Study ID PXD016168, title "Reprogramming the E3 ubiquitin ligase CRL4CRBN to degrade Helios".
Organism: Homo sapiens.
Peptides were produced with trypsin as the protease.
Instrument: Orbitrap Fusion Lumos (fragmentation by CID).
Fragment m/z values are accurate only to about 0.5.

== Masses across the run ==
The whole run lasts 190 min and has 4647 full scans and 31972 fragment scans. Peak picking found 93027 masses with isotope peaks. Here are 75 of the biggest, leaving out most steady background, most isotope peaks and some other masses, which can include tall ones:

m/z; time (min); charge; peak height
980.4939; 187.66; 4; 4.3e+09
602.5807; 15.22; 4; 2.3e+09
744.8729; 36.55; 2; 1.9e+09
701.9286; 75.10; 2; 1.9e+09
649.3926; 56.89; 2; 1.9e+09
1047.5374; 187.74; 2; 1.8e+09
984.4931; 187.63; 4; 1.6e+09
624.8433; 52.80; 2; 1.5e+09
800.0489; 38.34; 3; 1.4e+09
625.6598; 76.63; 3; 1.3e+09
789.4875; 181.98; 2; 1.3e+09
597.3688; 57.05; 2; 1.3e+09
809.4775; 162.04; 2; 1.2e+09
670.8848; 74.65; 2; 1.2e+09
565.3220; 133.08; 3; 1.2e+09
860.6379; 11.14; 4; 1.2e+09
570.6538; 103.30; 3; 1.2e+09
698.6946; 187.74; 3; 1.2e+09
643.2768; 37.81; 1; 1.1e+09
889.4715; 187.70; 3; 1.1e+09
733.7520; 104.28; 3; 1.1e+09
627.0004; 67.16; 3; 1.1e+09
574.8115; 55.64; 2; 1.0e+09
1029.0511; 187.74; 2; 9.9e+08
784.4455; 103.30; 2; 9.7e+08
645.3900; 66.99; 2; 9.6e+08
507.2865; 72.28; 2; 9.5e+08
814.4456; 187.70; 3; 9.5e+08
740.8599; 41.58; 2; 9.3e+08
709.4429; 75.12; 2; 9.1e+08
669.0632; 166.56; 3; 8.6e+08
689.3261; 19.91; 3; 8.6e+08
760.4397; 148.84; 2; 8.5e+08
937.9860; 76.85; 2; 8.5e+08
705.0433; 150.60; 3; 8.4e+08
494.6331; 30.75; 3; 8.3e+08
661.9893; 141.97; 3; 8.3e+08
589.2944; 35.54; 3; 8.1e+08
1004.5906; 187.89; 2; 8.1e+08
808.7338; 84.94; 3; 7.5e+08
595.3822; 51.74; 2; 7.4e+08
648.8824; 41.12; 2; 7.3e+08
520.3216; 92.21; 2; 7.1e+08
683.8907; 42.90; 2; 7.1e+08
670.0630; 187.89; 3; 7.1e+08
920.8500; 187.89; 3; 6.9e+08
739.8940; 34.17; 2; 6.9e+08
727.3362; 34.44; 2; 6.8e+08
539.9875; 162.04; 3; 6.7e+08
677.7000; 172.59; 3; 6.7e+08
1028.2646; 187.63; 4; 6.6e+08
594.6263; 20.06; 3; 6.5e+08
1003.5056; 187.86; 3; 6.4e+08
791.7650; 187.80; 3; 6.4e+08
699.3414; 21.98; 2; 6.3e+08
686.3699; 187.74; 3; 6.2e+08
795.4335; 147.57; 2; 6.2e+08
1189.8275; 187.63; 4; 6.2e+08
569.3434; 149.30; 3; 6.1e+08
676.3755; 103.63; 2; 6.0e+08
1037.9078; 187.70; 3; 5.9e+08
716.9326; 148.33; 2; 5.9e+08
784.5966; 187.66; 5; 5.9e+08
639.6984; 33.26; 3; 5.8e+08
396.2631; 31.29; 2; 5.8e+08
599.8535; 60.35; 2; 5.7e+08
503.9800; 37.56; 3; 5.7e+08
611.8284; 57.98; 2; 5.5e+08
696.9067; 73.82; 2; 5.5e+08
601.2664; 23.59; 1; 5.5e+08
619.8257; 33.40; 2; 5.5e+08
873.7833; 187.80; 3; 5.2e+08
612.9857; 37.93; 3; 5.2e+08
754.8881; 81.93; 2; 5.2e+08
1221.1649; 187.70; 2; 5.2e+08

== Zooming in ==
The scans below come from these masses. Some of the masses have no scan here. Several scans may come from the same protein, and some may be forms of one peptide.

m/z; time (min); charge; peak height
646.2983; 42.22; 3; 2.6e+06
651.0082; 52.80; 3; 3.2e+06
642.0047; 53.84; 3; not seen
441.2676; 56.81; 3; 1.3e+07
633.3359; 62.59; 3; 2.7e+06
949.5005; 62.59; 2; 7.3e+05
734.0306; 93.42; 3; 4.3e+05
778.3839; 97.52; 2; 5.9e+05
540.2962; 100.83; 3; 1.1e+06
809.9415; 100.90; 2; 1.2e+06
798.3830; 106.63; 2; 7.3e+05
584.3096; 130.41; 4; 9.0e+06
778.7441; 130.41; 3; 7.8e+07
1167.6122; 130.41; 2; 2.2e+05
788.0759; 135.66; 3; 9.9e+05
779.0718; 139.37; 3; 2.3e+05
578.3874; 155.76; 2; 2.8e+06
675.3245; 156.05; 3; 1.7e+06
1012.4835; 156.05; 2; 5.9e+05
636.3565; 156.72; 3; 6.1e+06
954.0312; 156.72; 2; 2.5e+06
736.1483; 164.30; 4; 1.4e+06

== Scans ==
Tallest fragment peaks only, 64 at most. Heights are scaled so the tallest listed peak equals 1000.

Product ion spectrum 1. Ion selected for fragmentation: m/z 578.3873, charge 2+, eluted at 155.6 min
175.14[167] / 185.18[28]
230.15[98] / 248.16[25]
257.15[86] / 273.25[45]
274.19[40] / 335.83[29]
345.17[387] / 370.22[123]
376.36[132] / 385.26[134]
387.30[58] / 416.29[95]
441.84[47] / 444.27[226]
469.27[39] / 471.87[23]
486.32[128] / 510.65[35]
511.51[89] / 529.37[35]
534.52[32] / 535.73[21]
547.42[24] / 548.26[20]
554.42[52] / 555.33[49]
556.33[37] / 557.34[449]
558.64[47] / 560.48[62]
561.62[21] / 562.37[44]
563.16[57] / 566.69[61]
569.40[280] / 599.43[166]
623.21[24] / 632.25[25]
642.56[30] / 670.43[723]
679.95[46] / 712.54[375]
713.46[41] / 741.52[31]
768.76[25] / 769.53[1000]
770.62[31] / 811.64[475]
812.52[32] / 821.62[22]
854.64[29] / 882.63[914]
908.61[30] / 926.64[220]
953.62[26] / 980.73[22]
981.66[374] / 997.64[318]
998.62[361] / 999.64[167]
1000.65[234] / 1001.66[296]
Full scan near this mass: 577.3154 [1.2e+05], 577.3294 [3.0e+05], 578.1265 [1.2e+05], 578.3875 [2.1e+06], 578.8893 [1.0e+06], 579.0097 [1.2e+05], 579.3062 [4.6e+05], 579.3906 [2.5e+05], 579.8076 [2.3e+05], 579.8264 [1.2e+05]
Identified fragments: 175.14 [y1], 274.19 [y2], 387.30 [y3], 486.32 [y4], 599.43 [y5], 712.54 [y6], 811.64 [y7], 345.17 [b1], 444.27 [b2], 557.34 [b3], 670.43 [b4], 769.53 [b5], 882.63 [b6], 981.66 [b7], 257.15 [y2-NH3], 370.22 [y3-NH3], 469.27 [y4-NH3], 416.29 [a2], 529.37 [a3], 741.52 [a5], 854.64 [a6], 953.62 [a7], 569.40 [parent-H2O++], 713.46 [y6 isotope], 770.62 [b5 isotope], 812.52 [y7 isotope]
Top hit: [TMT6plex]-DVLIVLVR, almost certain, 99%
From: Protein kinase C beta type (PRKCB, P05771)

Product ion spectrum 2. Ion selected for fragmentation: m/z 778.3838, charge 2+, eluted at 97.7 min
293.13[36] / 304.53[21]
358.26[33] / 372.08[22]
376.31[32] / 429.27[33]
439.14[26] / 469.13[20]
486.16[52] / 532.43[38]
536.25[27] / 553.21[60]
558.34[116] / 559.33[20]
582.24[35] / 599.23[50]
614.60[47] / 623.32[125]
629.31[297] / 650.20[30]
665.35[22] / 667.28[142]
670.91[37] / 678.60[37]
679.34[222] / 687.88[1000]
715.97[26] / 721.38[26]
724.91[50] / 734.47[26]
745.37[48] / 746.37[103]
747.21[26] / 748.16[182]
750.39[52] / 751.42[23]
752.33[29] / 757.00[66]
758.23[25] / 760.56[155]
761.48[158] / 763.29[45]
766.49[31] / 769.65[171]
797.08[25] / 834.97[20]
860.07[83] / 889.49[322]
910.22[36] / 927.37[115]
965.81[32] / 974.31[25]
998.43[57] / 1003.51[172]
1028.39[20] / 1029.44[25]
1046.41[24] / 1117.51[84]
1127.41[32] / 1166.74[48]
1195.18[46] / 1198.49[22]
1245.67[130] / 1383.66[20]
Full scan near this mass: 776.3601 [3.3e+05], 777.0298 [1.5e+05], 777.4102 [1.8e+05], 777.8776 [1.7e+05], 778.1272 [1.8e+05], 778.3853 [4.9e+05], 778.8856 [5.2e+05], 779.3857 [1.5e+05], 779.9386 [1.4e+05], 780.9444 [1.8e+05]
Identified fragments: 439.14 [y3], 553.21 [y4], 667.28 [y5], 927.37 [y7], 998.43 [y8], 1127.41 [y9], 1198.49 [y10], 358.26 [b1], 429.27 [b2], 558.34 [b3], 629.31 [b4], 889.49 [b6], 1003.51 [b7], 1117.51 [b8], 1245.67 [b9], 293.13 [y2-H2O], 536.25 [y4-NH3], 650.20 [y5-NH3], 763.29 [y6-NH3], 769.65 [parent-H2O++], 559.33 [b3 isotope]
Top hit: [TMT6plex]-QAEAFLNNQEY, almost certain, 99%
From: Spectrin beta chain, non-erythrocytic 1 (SPTBN1, Q01082)

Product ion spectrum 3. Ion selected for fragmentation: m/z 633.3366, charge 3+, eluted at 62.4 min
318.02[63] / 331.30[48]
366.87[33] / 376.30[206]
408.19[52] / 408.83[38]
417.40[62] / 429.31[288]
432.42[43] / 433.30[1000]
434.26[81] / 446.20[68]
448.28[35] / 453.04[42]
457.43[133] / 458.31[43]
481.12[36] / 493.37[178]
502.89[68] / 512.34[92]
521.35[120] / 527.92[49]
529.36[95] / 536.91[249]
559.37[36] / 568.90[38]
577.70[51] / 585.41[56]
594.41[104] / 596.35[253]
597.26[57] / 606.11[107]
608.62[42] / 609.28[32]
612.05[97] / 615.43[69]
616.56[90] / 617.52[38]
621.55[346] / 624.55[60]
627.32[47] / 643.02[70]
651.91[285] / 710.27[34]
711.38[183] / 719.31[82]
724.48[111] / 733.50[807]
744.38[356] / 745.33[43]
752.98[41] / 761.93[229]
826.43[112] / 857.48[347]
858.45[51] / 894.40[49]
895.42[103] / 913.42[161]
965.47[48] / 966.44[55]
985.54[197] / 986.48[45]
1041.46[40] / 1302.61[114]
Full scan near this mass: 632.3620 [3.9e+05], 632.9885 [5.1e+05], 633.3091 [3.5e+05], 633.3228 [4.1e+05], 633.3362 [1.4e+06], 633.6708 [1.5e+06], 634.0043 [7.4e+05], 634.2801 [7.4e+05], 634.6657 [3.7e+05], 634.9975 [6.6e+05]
Identified fragments: 376.30 [y1], 433.30 [y2], 596.35 [y3], 711.38 [y4], 826.43 [y5], 913.42 [y6], 457.43 [y6++], 1041.46 [y7], 521.35 [y7++], 577.70 [y8++], 529.36 [b3], 744.38 [b5], 857.48 [b6], 429.31 [b6++], 985.54 [b7], 493.37 [b7++], 536.91 [b8++], 594.41 [b9++], 1302.61 [b10], 651.91 [b10++], 733.50 [b11++], 761.93 [b12++], 895.42 [y6-H2O], 448.28 [y6-H2O++], 527.92 [b8-H2O++], 585.41 [b9-H2O++], 724.48 [b11-H2O++], 752.98 [b12-H2O++], 434.26 [y2 isotope], 597.26 [y3 isotope], 745.33 [b5 isotope], 858.45 [b6 isotope], 986.48 [b7 isotope]
Top hit: [TMT6plex]-GLESQIQSDDYGK[TMT6plex], almost certain, 99%
From: Spectrin beta chain, non-erythrocytic 1 (SPTBN1, Q01082)

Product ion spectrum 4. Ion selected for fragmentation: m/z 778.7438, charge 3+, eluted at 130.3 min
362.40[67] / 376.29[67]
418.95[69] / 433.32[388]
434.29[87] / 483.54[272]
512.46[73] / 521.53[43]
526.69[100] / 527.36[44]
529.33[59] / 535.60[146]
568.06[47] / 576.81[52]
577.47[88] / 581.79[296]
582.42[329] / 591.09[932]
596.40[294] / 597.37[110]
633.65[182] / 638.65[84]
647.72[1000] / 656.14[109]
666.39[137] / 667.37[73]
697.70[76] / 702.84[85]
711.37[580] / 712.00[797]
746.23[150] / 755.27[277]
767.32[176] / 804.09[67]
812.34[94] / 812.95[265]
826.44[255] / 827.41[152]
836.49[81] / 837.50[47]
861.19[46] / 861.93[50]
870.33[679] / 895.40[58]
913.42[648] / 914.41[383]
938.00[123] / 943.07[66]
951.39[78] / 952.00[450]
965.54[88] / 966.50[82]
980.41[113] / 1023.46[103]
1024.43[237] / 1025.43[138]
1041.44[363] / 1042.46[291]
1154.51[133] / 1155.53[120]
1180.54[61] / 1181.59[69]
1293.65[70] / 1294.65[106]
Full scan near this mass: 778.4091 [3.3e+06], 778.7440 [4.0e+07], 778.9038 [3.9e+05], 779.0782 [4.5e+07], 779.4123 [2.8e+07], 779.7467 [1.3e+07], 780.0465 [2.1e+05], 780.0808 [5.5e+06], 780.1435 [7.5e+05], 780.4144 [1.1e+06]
Compared with scan 3, the neutral mass is about 436.22 Da heavier. Recurring here: scan 3's y1, y2, y3, y4, y5, y6 and y7. Moved by the same mass, divided by the ion's charge: that scan's b3 to 965.54 (b6 here), b5 to 1180.54 (b8 here), b6 to 1293.65 (b9 here), b6++ to 647.72 (b9++ here), b8++ to 755.27 (b11++ here).
Identified fragments: 376.29 [y1], 433.32 [y2], 596.40 [y3], 711.37 [y4], 826.44 [y5], 913.42 [y6], 1041.44 [y7], 1154.51 [y8], 529.33 [b2], 666.39 [b3], 362.40 [b4++], 836.49 [b5], 418.95 [b5++], 965.54 [b6], 483.54 [b6++], 1180.54 [b8], 591.09 [b8++], 1293.65 [b9], 647.72 [b9++], 755.27 [b11++], 812.34 [b12++], 870.33 [b13++], 980.41 [b15++], 895.40 [y6-H2O], 1023.46 [y7-H2O], 581.79 [b8-H2O++], 434.29 [y2 isotope], 597.37 [y3 isotope], 667.37 [b3 isotope], 827.41 [y5 isotope], 837.50 [b5 isotope], 914.41 [y6 isotope], 1042.46 [y7 isotope], 1155.53 [y8 isotope]
Top hit: [TMT6plex]-WLHGLESQIQSDDYGK[TMT6plex], almost certain, 99%
From: Spectrin beta chain, non-erythrocytic 1 (SPTBN1, Q01082)

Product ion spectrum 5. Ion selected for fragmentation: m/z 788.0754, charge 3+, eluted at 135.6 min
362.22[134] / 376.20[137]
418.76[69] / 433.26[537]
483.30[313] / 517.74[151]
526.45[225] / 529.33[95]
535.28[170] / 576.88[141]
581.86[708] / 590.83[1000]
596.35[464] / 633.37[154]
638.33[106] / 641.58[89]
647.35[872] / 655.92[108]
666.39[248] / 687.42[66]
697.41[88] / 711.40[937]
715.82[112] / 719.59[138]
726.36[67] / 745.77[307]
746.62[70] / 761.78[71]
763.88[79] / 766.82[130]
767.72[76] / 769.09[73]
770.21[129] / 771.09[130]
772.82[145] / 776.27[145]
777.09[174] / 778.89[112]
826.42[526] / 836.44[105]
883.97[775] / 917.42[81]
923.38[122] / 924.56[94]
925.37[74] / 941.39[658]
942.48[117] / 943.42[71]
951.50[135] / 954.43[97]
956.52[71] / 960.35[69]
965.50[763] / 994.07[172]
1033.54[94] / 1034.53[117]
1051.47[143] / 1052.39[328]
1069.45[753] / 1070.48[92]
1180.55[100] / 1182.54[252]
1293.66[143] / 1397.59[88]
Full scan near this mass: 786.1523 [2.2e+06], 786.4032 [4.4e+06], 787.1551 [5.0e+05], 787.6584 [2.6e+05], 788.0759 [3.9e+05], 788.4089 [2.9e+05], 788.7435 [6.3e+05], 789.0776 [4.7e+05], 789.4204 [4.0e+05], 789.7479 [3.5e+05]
Relative to scan 4, the neutral mass is about 27.99 Da heavier. Recurring here: that scan's b8++, b9, b9++, y1, y2, y3, y4 and y5. Shifted by that mass, divided by the ion's charge: scan 4's b11++ to 769.09, b13++ to 883.97, b15++ to 994.07, y6 to 941.39, y7 to 1069.45.
Identified fragments: 376.20 [y1], 433.26 [y2], 596.35 [y3], 711.40 [y4], 826.42 [y5], 941.39 [y6], 1069.45 [y7], 535.28 [y7++], 1182.54 [y8], 655.92 [y9++], 1397.59 [y10], 763.88 [y11++], 917.42 [y14++], 529.33 [b2], 666.39 [b3], 362.22 [b4++], 836.44 [b5], 418.76 [b5++], 483.30 [b6++], 1180.55 [b8], 590.83 [b8++], 1293.66 [b9], 647.35 [b9++], 769.09 [b11++], 883.97 [b13++], 994.07 [b15++], 923.38 [y6-H2O], 1051.47 [y7-H2O], 1034.53 [b7-H2O], 581.86 [b8-H2O++], 956.52 [b14-H2O++], 638.33 [a3 or b9-H2O++], 965.50 [b6 or b14++], 1052.39 [b7 or y7-NH3], 942.48 [y6 isotope], 1070.48 [y7 isotope]
Top hit: [TMT6plex]-WLHGLESQIQS[Formyl]DDYGK[TMT6plex], highly likely, 90%
From: Spectrin beta chain, non-erythrocytic 1 (SPTBN1, Q01082)

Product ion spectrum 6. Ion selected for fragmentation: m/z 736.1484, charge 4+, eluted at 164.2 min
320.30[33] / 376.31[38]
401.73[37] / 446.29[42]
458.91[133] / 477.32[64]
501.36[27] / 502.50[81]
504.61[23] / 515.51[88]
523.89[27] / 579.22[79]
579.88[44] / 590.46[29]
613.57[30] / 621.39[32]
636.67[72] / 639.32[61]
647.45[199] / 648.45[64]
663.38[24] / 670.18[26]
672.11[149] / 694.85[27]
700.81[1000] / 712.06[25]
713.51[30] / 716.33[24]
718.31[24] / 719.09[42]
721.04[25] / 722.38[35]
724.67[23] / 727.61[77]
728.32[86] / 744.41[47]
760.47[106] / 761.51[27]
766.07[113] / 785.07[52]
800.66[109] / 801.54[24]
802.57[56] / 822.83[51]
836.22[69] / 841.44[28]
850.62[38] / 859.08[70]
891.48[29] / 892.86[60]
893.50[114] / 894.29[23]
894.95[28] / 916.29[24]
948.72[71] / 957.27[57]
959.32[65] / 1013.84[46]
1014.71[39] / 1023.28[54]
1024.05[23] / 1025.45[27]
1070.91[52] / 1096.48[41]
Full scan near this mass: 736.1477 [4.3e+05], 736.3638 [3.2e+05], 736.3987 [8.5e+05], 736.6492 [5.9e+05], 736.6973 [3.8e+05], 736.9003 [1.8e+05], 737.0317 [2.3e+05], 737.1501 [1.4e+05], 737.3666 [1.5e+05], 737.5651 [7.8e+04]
Identified fragments: 376.31 [y1], 477.32 [y2], 590.46 [y3], 647.45 [y4], 760.47 [y5], 800.66 [y12++], 893.50 [y14++], 639.32 [b4], 458.91 [b6++], 515.51 [b7++], 672.11 [b10++], 859.08 [b13++], 728.32 [b17+++], 766.07 [b18+++], 648.45 [y4 isotope], 761.51 [y5 isotope]
Top hit: [TMT6plex]-SNAHYNLQNAFNLAEQHLGLTK[TMT6plex], almost certain, 99%
From: Spectrin beta chain, non-erythrocytic 1 (SPTBN1, Q01082)

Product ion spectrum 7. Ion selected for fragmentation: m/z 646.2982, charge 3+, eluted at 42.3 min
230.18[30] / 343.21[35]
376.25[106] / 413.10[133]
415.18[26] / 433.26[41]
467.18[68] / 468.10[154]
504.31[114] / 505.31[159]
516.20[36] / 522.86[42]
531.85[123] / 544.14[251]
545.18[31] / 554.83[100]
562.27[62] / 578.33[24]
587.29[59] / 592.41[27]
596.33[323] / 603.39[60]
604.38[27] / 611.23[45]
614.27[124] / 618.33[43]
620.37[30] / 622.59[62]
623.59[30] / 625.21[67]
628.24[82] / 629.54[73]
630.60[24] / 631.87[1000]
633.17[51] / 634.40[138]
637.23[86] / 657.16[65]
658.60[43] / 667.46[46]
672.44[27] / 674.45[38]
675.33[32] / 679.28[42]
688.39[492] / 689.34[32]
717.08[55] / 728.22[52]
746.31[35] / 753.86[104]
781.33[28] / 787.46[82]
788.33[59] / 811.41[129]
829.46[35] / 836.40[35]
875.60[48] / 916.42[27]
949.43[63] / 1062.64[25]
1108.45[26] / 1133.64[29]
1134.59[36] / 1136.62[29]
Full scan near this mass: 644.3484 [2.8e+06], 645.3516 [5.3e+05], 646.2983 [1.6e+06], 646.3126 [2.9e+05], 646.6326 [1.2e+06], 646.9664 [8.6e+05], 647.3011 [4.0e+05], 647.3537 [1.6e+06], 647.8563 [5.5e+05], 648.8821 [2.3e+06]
Identified fragments: 376.25 [y1], 505.31 [y2], 592.41 [y3], 1062.64 [y7], 531.85 [y7++], 596.33 [y8++], 631.87 [y9++], 688.39 [y10++], 753.86 [y11++], 811.41 [y12++], 746.31 [b7], 781.33 [b14++], 916.42 [y6-NH3], 413.10 [b4-H2O], 544.14 [b5-H2O], 545.18 [b5-H2O isotope]
Top hit: EGEDMIAEEHFGSEK[TMT6plex], almost certain, 99%
From: Spectrin beta chain, non-erythrocytic 1 (SPTBN1, Q01082)

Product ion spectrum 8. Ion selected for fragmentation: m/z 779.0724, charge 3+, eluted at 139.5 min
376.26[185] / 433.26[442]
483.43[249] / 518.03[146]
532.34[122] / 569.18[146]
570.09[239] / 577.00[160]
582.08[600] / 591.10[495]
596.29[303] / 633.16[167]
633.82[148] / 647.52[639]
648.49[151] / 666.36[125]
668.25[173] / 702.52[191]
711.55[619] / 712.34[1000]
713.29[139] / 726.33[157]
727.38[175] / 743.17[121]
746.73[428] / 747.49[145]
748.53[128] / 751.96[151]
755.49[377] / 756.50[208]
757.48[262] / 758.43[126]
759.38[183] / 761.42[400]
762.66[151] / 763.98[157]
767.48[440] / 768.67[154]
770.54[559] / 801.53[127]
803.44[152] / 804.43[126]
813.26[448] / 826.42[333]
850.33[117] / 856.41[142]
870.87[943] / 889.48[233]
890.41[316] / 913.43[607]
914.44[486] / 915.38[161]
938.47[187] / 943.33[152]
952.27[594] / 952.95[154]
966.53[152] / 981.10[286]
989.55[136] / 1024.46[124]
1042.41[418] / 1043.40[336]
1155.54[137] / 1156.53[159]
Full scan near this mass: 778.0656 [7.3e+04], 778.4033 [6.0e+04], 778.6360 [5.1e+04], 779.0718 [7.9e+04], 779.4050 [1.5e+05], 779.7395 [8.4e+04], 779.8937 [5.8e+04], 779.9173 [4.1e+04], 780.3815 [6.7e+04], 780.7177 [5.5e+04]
Relative to scan 4, the neutral mass is about 0.99 Da heavier. The peaks in common include that scan's b8++, b9++, b11++, y1, y2, y3, y5 and y6.
Identified fragments: 376.26 [y1], 433.26 [y2], 596.29 [y3], 826.42 [y5], 913.43 [y6], 1042.41 [y7], 1155.54 [y8], 666.36 [b3], 483.43 [b6++], 591.10 [b8++], 647.52 [b9++], 712.34 [b10++], 755.49 [b11++], 813.26 [b12++], 870.87 [b13++], 952.27 [b14++], 1024.46 [y7-H2O], 1043.40 [y7 isotope]
Top hit: [TMT6plex]-WLHGLESQIQ[Deamidated]SDDYGK[TMT6plex], highly likely, 95%
From: Spectrin beta chain, non-erythrocytic 1 (SPTBN1, Q01082)

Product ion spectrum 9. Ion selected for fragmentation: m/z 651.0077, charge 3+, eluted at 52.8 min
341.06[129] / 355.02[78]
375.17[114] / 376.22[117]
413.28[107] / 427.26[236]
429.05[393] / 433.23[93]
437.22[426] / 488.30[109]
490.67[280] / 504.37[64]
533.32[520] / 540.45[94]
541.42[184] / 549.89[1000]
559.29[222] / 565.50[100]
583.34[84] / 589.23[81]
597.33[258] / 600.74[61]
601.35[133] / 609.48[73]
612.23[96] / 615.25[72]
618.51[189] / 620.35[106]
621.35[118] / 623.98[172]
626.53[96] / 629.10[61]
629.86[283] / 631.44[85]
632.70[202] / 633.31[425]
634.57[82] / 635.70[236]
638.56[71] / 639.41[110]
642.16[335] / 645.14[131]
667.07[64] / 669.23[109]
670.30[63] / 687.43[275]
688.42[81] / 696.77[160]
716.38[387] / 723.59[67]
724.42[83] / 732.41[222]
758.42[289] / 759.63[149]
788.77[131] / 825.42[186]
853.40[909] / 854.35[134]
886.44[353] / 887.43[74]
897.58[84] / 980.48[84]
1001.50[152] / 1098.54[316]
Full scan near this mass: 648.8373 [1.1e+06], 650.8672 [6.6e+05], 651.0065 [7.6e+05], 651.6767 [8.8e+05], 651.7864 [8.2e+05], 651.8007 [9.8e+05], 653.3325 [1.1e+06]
Identified fragments: 375.17 [y3], 488.30 [y4], 559.29 [y5], 687.43 [y6], 758.42 [y7], 886.44 [y8], 1001.50 [y9], 1098.54 [y10], 549.89 [y10++], 618.51 [y11++], 716.38 [b4], 853.40 [b5], 427.26 [b5++], 533.32 [b7++], 597.33 [b8++], 632.70 [b9++], 696.77 [b10++], 732.41 [b11++], 788.77 [b12++], 609.48 [y11-H2O++], 825.42 [a5], 645.14 [parent-H2O+++], 688.42 [y6 isotope], 854.35 [b5 isotope], 887.43 [y8 isotope]
Top hit: [TMT6plex]-LES[Formyl]EHPDQAQAILSR, highly likely, 85%
From: Spectrin beta chain, non-erythrocytic 1 (SPTBN1, Q01082)

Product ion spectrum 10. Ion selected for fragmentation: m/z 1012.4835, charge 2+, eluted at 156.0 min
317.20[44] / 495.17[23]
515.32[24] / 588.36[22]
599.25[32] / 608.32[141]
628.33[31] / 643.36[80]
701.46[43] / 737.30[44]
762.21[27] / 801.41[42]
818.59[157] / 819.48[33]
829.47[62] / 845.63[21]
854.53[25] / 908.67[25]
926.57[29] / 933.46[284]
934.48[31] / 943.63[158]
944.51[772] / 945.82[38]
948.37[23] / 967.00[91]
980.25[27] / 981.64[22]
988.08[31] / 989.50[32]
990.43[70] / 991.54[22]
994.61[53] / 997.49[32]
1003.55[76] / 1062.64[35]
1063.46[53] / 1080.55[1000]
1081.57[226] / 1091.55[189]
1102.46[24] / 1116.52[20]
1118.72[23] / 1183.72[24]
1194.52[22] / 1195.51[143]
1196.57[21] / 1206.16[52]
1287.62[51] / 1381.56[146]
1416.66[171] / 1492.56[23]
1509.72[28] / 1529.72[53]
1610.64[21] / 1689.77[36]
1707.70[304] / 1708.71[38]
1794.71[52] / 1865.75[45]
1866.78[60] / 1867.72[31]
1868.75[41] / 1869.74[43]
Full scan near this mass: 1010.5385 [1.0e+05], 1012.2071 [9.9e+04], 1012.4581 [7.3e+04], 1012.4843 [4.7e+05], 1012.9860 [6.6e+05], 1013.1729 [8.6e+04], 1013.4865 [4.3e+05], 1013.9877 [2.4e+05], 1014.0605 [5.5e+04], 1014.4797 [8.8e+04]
Identified fragments: 495.17 [y3], 608.32 [y4], 737.30 [y5], 933.46 [y7], 1080.55 [y8], 1195.51 [y9], 1381.56 [y10], 1509.72 [y11], 1610.64 [y12], 1707.70 [y13], 854.53 [y13++], 317.20 [b1], 515.32 [b3], 643.36 [b4], 829.47 [b5], 944.51 [b6], 1091.55 [b7], 1287.62 [b9], 1416.66 [b10], 1529.72 [b11], 1492.56 [y11-NH3], 926.57 [b6-H2O], 801.41 [a5], 1003.55 [parent-H2O++], 934.48 [y7 isotope], 1081.57 [y8 isotope], 1196.57 [y9 isotope], 1708.71 [y13 isotope]
Top hit: [TMT6plex]-SPTQWDFPVELC[Carbamidomethyl]C[Carbamidomethyl]R, almost certain, 99%
From: Trafficking protein particle complex subunit 11 (TRAPPC11, Q7Z392)

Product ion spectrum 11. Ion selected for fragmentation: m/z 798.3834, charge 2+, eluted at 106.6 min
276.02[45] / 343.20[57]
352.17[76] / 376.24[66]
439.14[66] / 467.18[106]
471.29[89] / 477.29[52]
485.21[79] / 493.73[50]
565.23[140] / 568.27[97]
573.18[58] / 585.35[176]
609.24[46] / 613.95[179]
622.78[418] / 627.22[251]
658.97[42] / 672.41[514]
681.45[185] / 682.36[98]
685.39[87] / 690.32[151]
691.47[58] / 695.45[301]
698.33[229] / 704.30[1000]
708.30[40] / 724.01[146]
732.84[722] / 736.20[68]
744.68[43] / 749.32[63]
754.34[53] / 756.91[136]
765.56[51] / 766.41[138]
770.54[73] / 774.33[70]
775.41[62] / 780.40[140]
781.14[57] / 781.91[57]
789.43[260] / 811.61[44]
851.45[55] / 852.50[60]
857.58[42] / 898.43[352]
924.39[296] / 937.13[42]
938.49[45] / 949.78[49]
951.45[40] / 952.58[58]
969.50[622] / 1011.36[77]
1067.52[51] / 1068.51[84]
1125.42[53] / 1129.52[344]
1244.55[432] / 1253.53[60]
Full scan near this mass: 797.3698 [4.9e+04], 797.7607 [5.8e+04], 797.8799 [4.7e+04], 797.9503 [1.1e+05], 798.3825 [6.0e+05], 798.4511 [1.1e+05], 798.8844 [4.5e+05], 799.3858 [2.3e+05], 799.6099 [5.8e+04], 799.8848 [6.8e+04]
Identified fragments: 352.17 [y3], 467.18 [y4], 627.22 [y5], 698.33 [y6], 924.39 [y8], 1011.36 [y9], 1125.42 [y10], 1253.53 [y11], 343.20 [b1], 471.29 [b2], 585.35 [b3], 672.41 [b4], 898.43 [b6], 969.50 [b7], 1129.52 [b8], 1244.55 [b9], 609.24 [y5-H2O], 568.27 [b3-NH3], 951.45 [b7-H2O], 952.58 [b7-NH3], 789.43 [parent-H2O++]
Top hit: [TMT6plex]-LQNSPEAC[Carbamidomethyl]DYGL, almost certain, 99%
From: Glutathione S-transferase omega-1 (GSTO1, P78417)

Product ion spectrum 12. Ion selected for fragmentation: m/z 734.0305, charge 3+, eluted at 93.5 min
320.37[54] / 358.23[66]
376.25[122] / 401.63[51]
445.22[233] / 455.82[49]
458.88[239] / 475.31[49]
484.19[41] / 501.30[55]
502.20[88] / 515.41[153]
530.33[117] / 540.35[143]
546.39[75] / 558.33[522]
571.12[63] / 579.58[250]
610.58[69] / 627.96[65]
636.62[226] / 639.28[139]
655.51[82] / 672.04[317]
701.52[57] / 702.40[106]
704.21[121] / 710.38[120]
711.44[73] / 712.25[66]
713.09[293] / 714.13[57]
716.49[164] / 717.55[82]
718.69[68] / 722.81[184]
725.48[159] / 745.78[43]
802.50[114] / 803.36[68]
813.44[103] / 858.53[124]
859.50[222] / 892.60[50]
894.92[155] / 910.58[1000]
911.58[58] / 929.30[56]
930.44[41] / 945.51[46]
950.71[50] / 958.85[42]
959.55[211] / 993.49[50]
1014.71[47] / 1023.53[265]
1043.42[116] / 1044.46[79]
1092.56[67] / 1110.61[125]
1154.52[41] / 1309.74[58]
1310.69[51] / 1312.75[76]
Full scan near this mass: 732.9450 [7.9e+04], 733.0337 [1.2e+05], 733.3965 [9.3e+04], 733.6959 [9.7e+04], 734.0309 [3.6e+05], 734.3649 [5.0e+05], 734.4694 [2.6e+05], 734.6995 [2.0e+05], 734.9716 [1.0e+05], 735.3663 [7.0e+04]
Relative to scan 6, this peptide measures about 741.49 Da lighter. Shared peaks include that scan's b4, b6++, b7++ and b10++.
Identified fragments: 858.53 [y7], 929.30 [y8], 1043.42 [y9], 502.20 [b3], 639.28 [b4], 320.37 [b4++], 401.63 [b5++], 458.88 [b6++], 515.41 [b7++], 579.58 [b8++], 636.62 [b9++], 672.04 [b10++], 894.92 [b14++], 958.85 [b15++], 1154.52 [y10-NH3], 802.50 [b12++ or b5], 930.44 [y8 isotope], 1044.46 [y9 isotope]
Top hit: [TMT6plex]-SNAHYNLQNAFNLAEQH, almost certain, 99%
From: Spectrin beta chain, non-erythrocytic 1 (SPTBN1, Q01082)

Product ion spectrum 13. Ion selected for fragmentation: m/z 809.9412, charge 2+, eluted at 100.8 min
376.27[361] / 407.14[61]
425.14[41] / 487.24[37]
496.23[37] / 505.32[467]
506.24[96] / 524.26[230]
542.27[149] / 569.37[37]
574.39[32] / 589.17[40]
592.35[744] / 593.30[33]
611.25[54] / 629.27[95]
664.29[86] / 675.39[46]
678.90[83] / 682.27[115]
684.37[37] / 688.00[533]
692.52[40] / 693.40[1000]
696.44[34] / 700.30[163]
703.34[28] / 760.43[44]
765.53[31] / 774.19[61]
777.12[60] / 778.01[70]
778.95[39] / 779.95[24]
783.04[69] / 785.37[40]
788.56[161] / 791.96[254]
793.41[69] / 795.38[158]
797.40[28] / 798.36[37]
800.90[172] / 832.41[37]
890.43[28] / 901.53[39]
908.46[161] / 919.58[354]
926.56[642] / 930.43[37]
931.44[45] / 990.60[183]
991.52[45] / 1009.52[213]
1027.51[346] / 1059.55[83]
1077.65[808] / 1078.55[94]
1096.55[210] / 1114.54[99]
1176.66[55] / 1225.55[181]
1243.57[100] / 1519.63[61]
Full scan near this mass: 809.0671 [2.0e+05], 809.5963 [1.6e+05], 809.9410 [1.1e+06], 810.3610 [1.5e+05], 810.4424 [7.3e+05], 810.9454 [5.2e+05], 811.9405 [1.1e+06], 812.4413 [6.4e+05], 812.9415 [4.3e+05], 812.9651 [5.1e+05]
Identified fragments: 376.27 [y1], 505.32 [y2], 592.35 [y3], 693.40 [y4], 919.58 [y6], 990.60 [y7], 1077.65 [y8], 1176.66 [y9], 688.00 [y11++], 542.27 [b5], 629.27 [b6], 700.30 [b7], 926.56 [b9], 1027.51 [b10], 1114.54 [b11], 1243.57 [b12], 574.39 [y3-H2O], 675.39 [y4-H2O], 788.56 [y5-H2O], 901.53 [y6-H2O], 1059.55 [y8-H2O], 678.90 [y11-H2O++], 425.14 [b4-H2O], 524.26 [b5-H2O], 611.25 [b6-H2O], 682.27 [b7-H2O], 795.38 [b8-H2O], 908.46 [b9-H2O], 1009.52 [b10-H2O], 1096.55 [b11-H2O], 1225.55 [b12-H2O], 785.37 [a8], 800.90 [parent-H2O++], 506.24 [y2 isotope], 593.30 [y3 isotope], 991.52 [y7 isotope], 1078.55 [y8 isotope]
Top hit: EDPTVSALLTSEK[TMT6plex], almost certain, 99%
From: Glutathione S-transferase omega-1 (GSTO1, P78417)

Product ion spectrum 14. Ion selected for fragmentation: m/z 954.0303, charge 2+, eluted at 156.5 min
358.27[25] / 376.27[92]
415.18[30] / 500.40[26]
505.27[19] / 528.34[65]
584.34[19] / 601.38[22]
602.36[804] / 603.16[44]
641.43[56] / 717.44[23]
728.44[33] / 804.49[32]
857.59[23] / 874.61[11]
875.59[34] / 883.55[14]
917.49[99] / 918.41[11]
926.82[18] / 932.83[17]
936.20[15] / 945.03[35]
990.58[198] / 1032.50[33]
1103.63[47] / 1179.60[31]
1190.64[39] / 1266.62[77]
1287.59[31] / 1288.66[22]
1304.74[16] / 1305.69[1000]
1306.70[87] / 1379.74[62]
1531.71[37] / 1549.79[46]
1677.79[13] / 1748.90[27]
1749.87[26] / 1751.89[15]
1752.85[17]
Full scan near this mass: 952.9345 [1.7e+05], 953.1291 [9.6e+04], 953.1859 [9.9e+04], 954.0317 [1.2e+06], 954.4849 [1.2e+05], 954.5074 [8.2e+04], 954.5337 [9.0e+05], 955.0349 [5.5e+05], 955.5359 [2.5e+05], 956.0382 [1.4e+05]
Identified fragments: 376.27 [y1], 505.27 [y2], 602.36 [y3], 717.44 [y4], 804.49 [y5], 917.49 [y6], 1032.50 [y7], 1179.60 [y8], 1266.62 [y9], 1379.74 [y10], 1549.79 [y12], 415.18 [b2], 528.34 [b3], 641.43 [b4], 728.44 [b5], 875.59 [b6], 990.58 [b7], 1103.63 [b8], 1190.64 [b9], 1305.69 [b10], 584.34 [y3-H2O], 857.59 [b6-H2O], 1287.59 [b10-H2O], 500.40 [a3], 945.03 [parent-H2O++], 603.16 [y3 isotope], 918.41 [y6 isotope], 1306.70 [b10 isotope]
Top hit: [TMT6plex]-QGILSFDLSDPEK[TMT6plex], almost certain, 99%
From: Trafficking protein particle complex subunit 11 (TRAPPC11, Q7Z392)

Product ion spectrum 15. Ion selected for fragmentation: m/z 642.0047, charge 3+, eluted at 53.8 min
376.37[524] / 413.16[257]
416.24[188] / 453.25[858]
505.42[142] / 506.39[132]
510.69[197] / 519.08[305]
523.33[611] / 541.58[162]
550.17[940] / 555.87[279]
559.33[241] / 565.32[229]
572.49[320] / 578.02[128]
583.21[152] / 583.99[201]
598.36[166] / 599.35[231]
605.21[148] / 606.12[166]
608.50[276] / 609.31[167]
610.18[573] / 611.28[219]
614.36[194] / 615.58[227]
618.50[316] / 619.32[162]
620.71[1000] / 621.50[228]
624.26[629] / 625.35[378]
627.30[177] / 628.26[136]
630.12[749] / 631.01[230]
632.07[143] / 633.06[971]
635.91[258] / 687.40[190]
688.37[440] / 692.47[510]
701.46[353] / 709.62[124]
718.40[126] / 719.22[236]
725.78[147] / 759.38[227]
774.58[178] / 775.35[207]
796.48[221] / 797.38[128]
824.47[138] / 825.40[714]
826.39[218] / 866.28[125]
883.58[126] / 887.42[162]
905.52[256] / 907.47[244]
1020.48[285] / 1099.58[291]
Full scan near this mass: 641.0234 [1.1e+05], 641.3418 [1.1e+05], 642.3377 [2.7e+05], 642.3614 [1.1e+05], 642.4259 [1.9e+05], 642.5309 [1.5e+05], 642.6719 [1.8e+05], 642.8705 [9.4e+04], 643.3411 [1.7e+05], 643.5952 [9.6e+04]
Compared with scan 9, the neutral mass is about 27.01 Da lighter. Shared peaks include that scan's y6 and y10++. Moved by the same mass, divided by the ion's charge: scan 9's b8++ to 583.99, b11++ to 719.22, b12++ to 775.35.
Identified fragments: 687.40 [y6], 887.42 [y8], 1099.58 [y10], 550.17 [y10++], 688.37 [b4], 825.40 [b5], 519.08 [b7++], 583.99 [b8++], 719.22 [b11++], 775.35 [b12++], 413.16 [y11+++ or b5++], 559.33 [y5 or b3], 826.39 [b5 isotope]
Top hit: [TMT6plex]-LESEHPDQ[Deamidated]AQAILSR, about even, 60% / [TMT6plex]-LESEHPDQAQ[Deamidated]AILSR, less likely, 10%
From: Spectrin beta chain, non-erythrocytic 1 (SPTBN1, Q01082), if the peptide is right

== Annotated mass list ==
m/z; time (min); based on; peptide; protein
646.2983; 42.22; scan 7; EGEDMIAEEHFGSEK[TMT6plex]; SPTBN1
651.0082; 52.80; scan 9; [TMT6plex]-LES[Formyl]EHPDQAQAILSR; SPTBN1
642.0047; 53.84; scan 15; [TMT6plex]-LESEHPDQ[Deamidated]AQAILSR (uncertain); SPTBN1, if the peptide is right
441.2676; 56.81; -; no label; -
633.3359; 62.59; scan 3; [TMT6plex]-GLESQIQSDDYGK[TMT6plex]; SPTBN1
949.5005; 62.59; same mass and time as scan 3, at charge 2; [TMT6plex]-GLESQIQSDDYGK[TMT6plex]; SPTBN1
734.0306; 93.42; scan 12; [TMT6plex]-SNAHYNLQNAFNLAEQH; SPTBN1
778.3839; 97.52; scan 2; [TMT6plex]-QAEAFLNNQEY; SPTBN1
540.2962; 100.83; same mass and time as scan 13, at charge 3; EDPTVSALLTSEK[TMT6plex]; GSTO1
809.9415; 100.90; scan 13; EDPTVSALLTSEK[TMT6plex]; GSTO1
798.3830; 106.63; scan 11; [TMT6plex]-LQNSPEAC[Carbamidomethyl]DYGL; GSTO1
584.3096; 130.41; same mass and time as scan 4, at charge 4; [TMT6plex]-WLHGLESQIQSDDYGK[TMT6plex]; SPTBN1
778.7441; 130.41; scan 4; [TMT6plex]-WLHGLESQIQSDDYGK[TMT6plex]; SPTBN1
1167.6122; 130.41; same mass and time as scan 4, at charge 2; [TMT6plex]-WLHGLESQIQSDDYGK[TMT6plex]; SPTBN1
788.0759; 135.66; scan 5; [TMT6plex]-WLHGLESQIQS[Formyl]DDYGK[TMT6plex]; SPTBN1
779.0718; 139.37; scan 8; [TMT6plex]-WLHGLESQIQ[Deamidated]SDDYGK[TMT6plex]; SPTBN1
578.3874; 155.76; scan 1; [TMT6plex]-DVLIVLVR; PRKCB
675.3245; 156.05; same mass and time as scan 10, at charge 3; [TMT6plex]-SPTQWDFPVELC[Carbamidomethyl]C[Carbamidomethyl]R; TRAPPC11
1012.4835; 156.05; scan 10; [TMT6plex]-SPTQWDFPVELC[Carbamidomethyl]C[Carbamidomethyl]R; TRAPPC11
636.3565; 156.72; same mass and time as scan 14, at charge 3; [TMT6plex]-QGILSFDLSDPEK[TMT6plex]; TRAPPC11
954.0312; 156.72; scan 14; [TMT6plex]-QGILSFDLSDPEK[TMT6plex]; TRAPPC11
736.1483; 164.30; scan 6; [TMT6plex]-SNAHYNLQNAFNLAEQHLGLTK[TMT6plex]; SPTBN1

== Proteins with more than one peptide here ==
- Scans 2, 3, 4, 5, 6, 7, 8, 9 and 12: 7 peptides of Spectrin beta chain, non-erythrocytic 1 (SPTBN1, Q01082). These scans cover residues 228-249, 700-714, 1022-1036, 1180-1190 and 1395-1410 of its 2364 residues. Scan 15 may belong here too.
- Scans 10 and 14: 2 peptides of Trafficking protein particle complex subunit 11 (TRAPPC11, Q7Z392). These scans cover residues 2-15 and 399-411 of its 1133 residues.
- Scans 11 and 13: 2 peptides of Glutathione S-transferase omega-1 (GSTO1, P78417). These scans cover residues 208-220 and 230-241 of its 241 residues.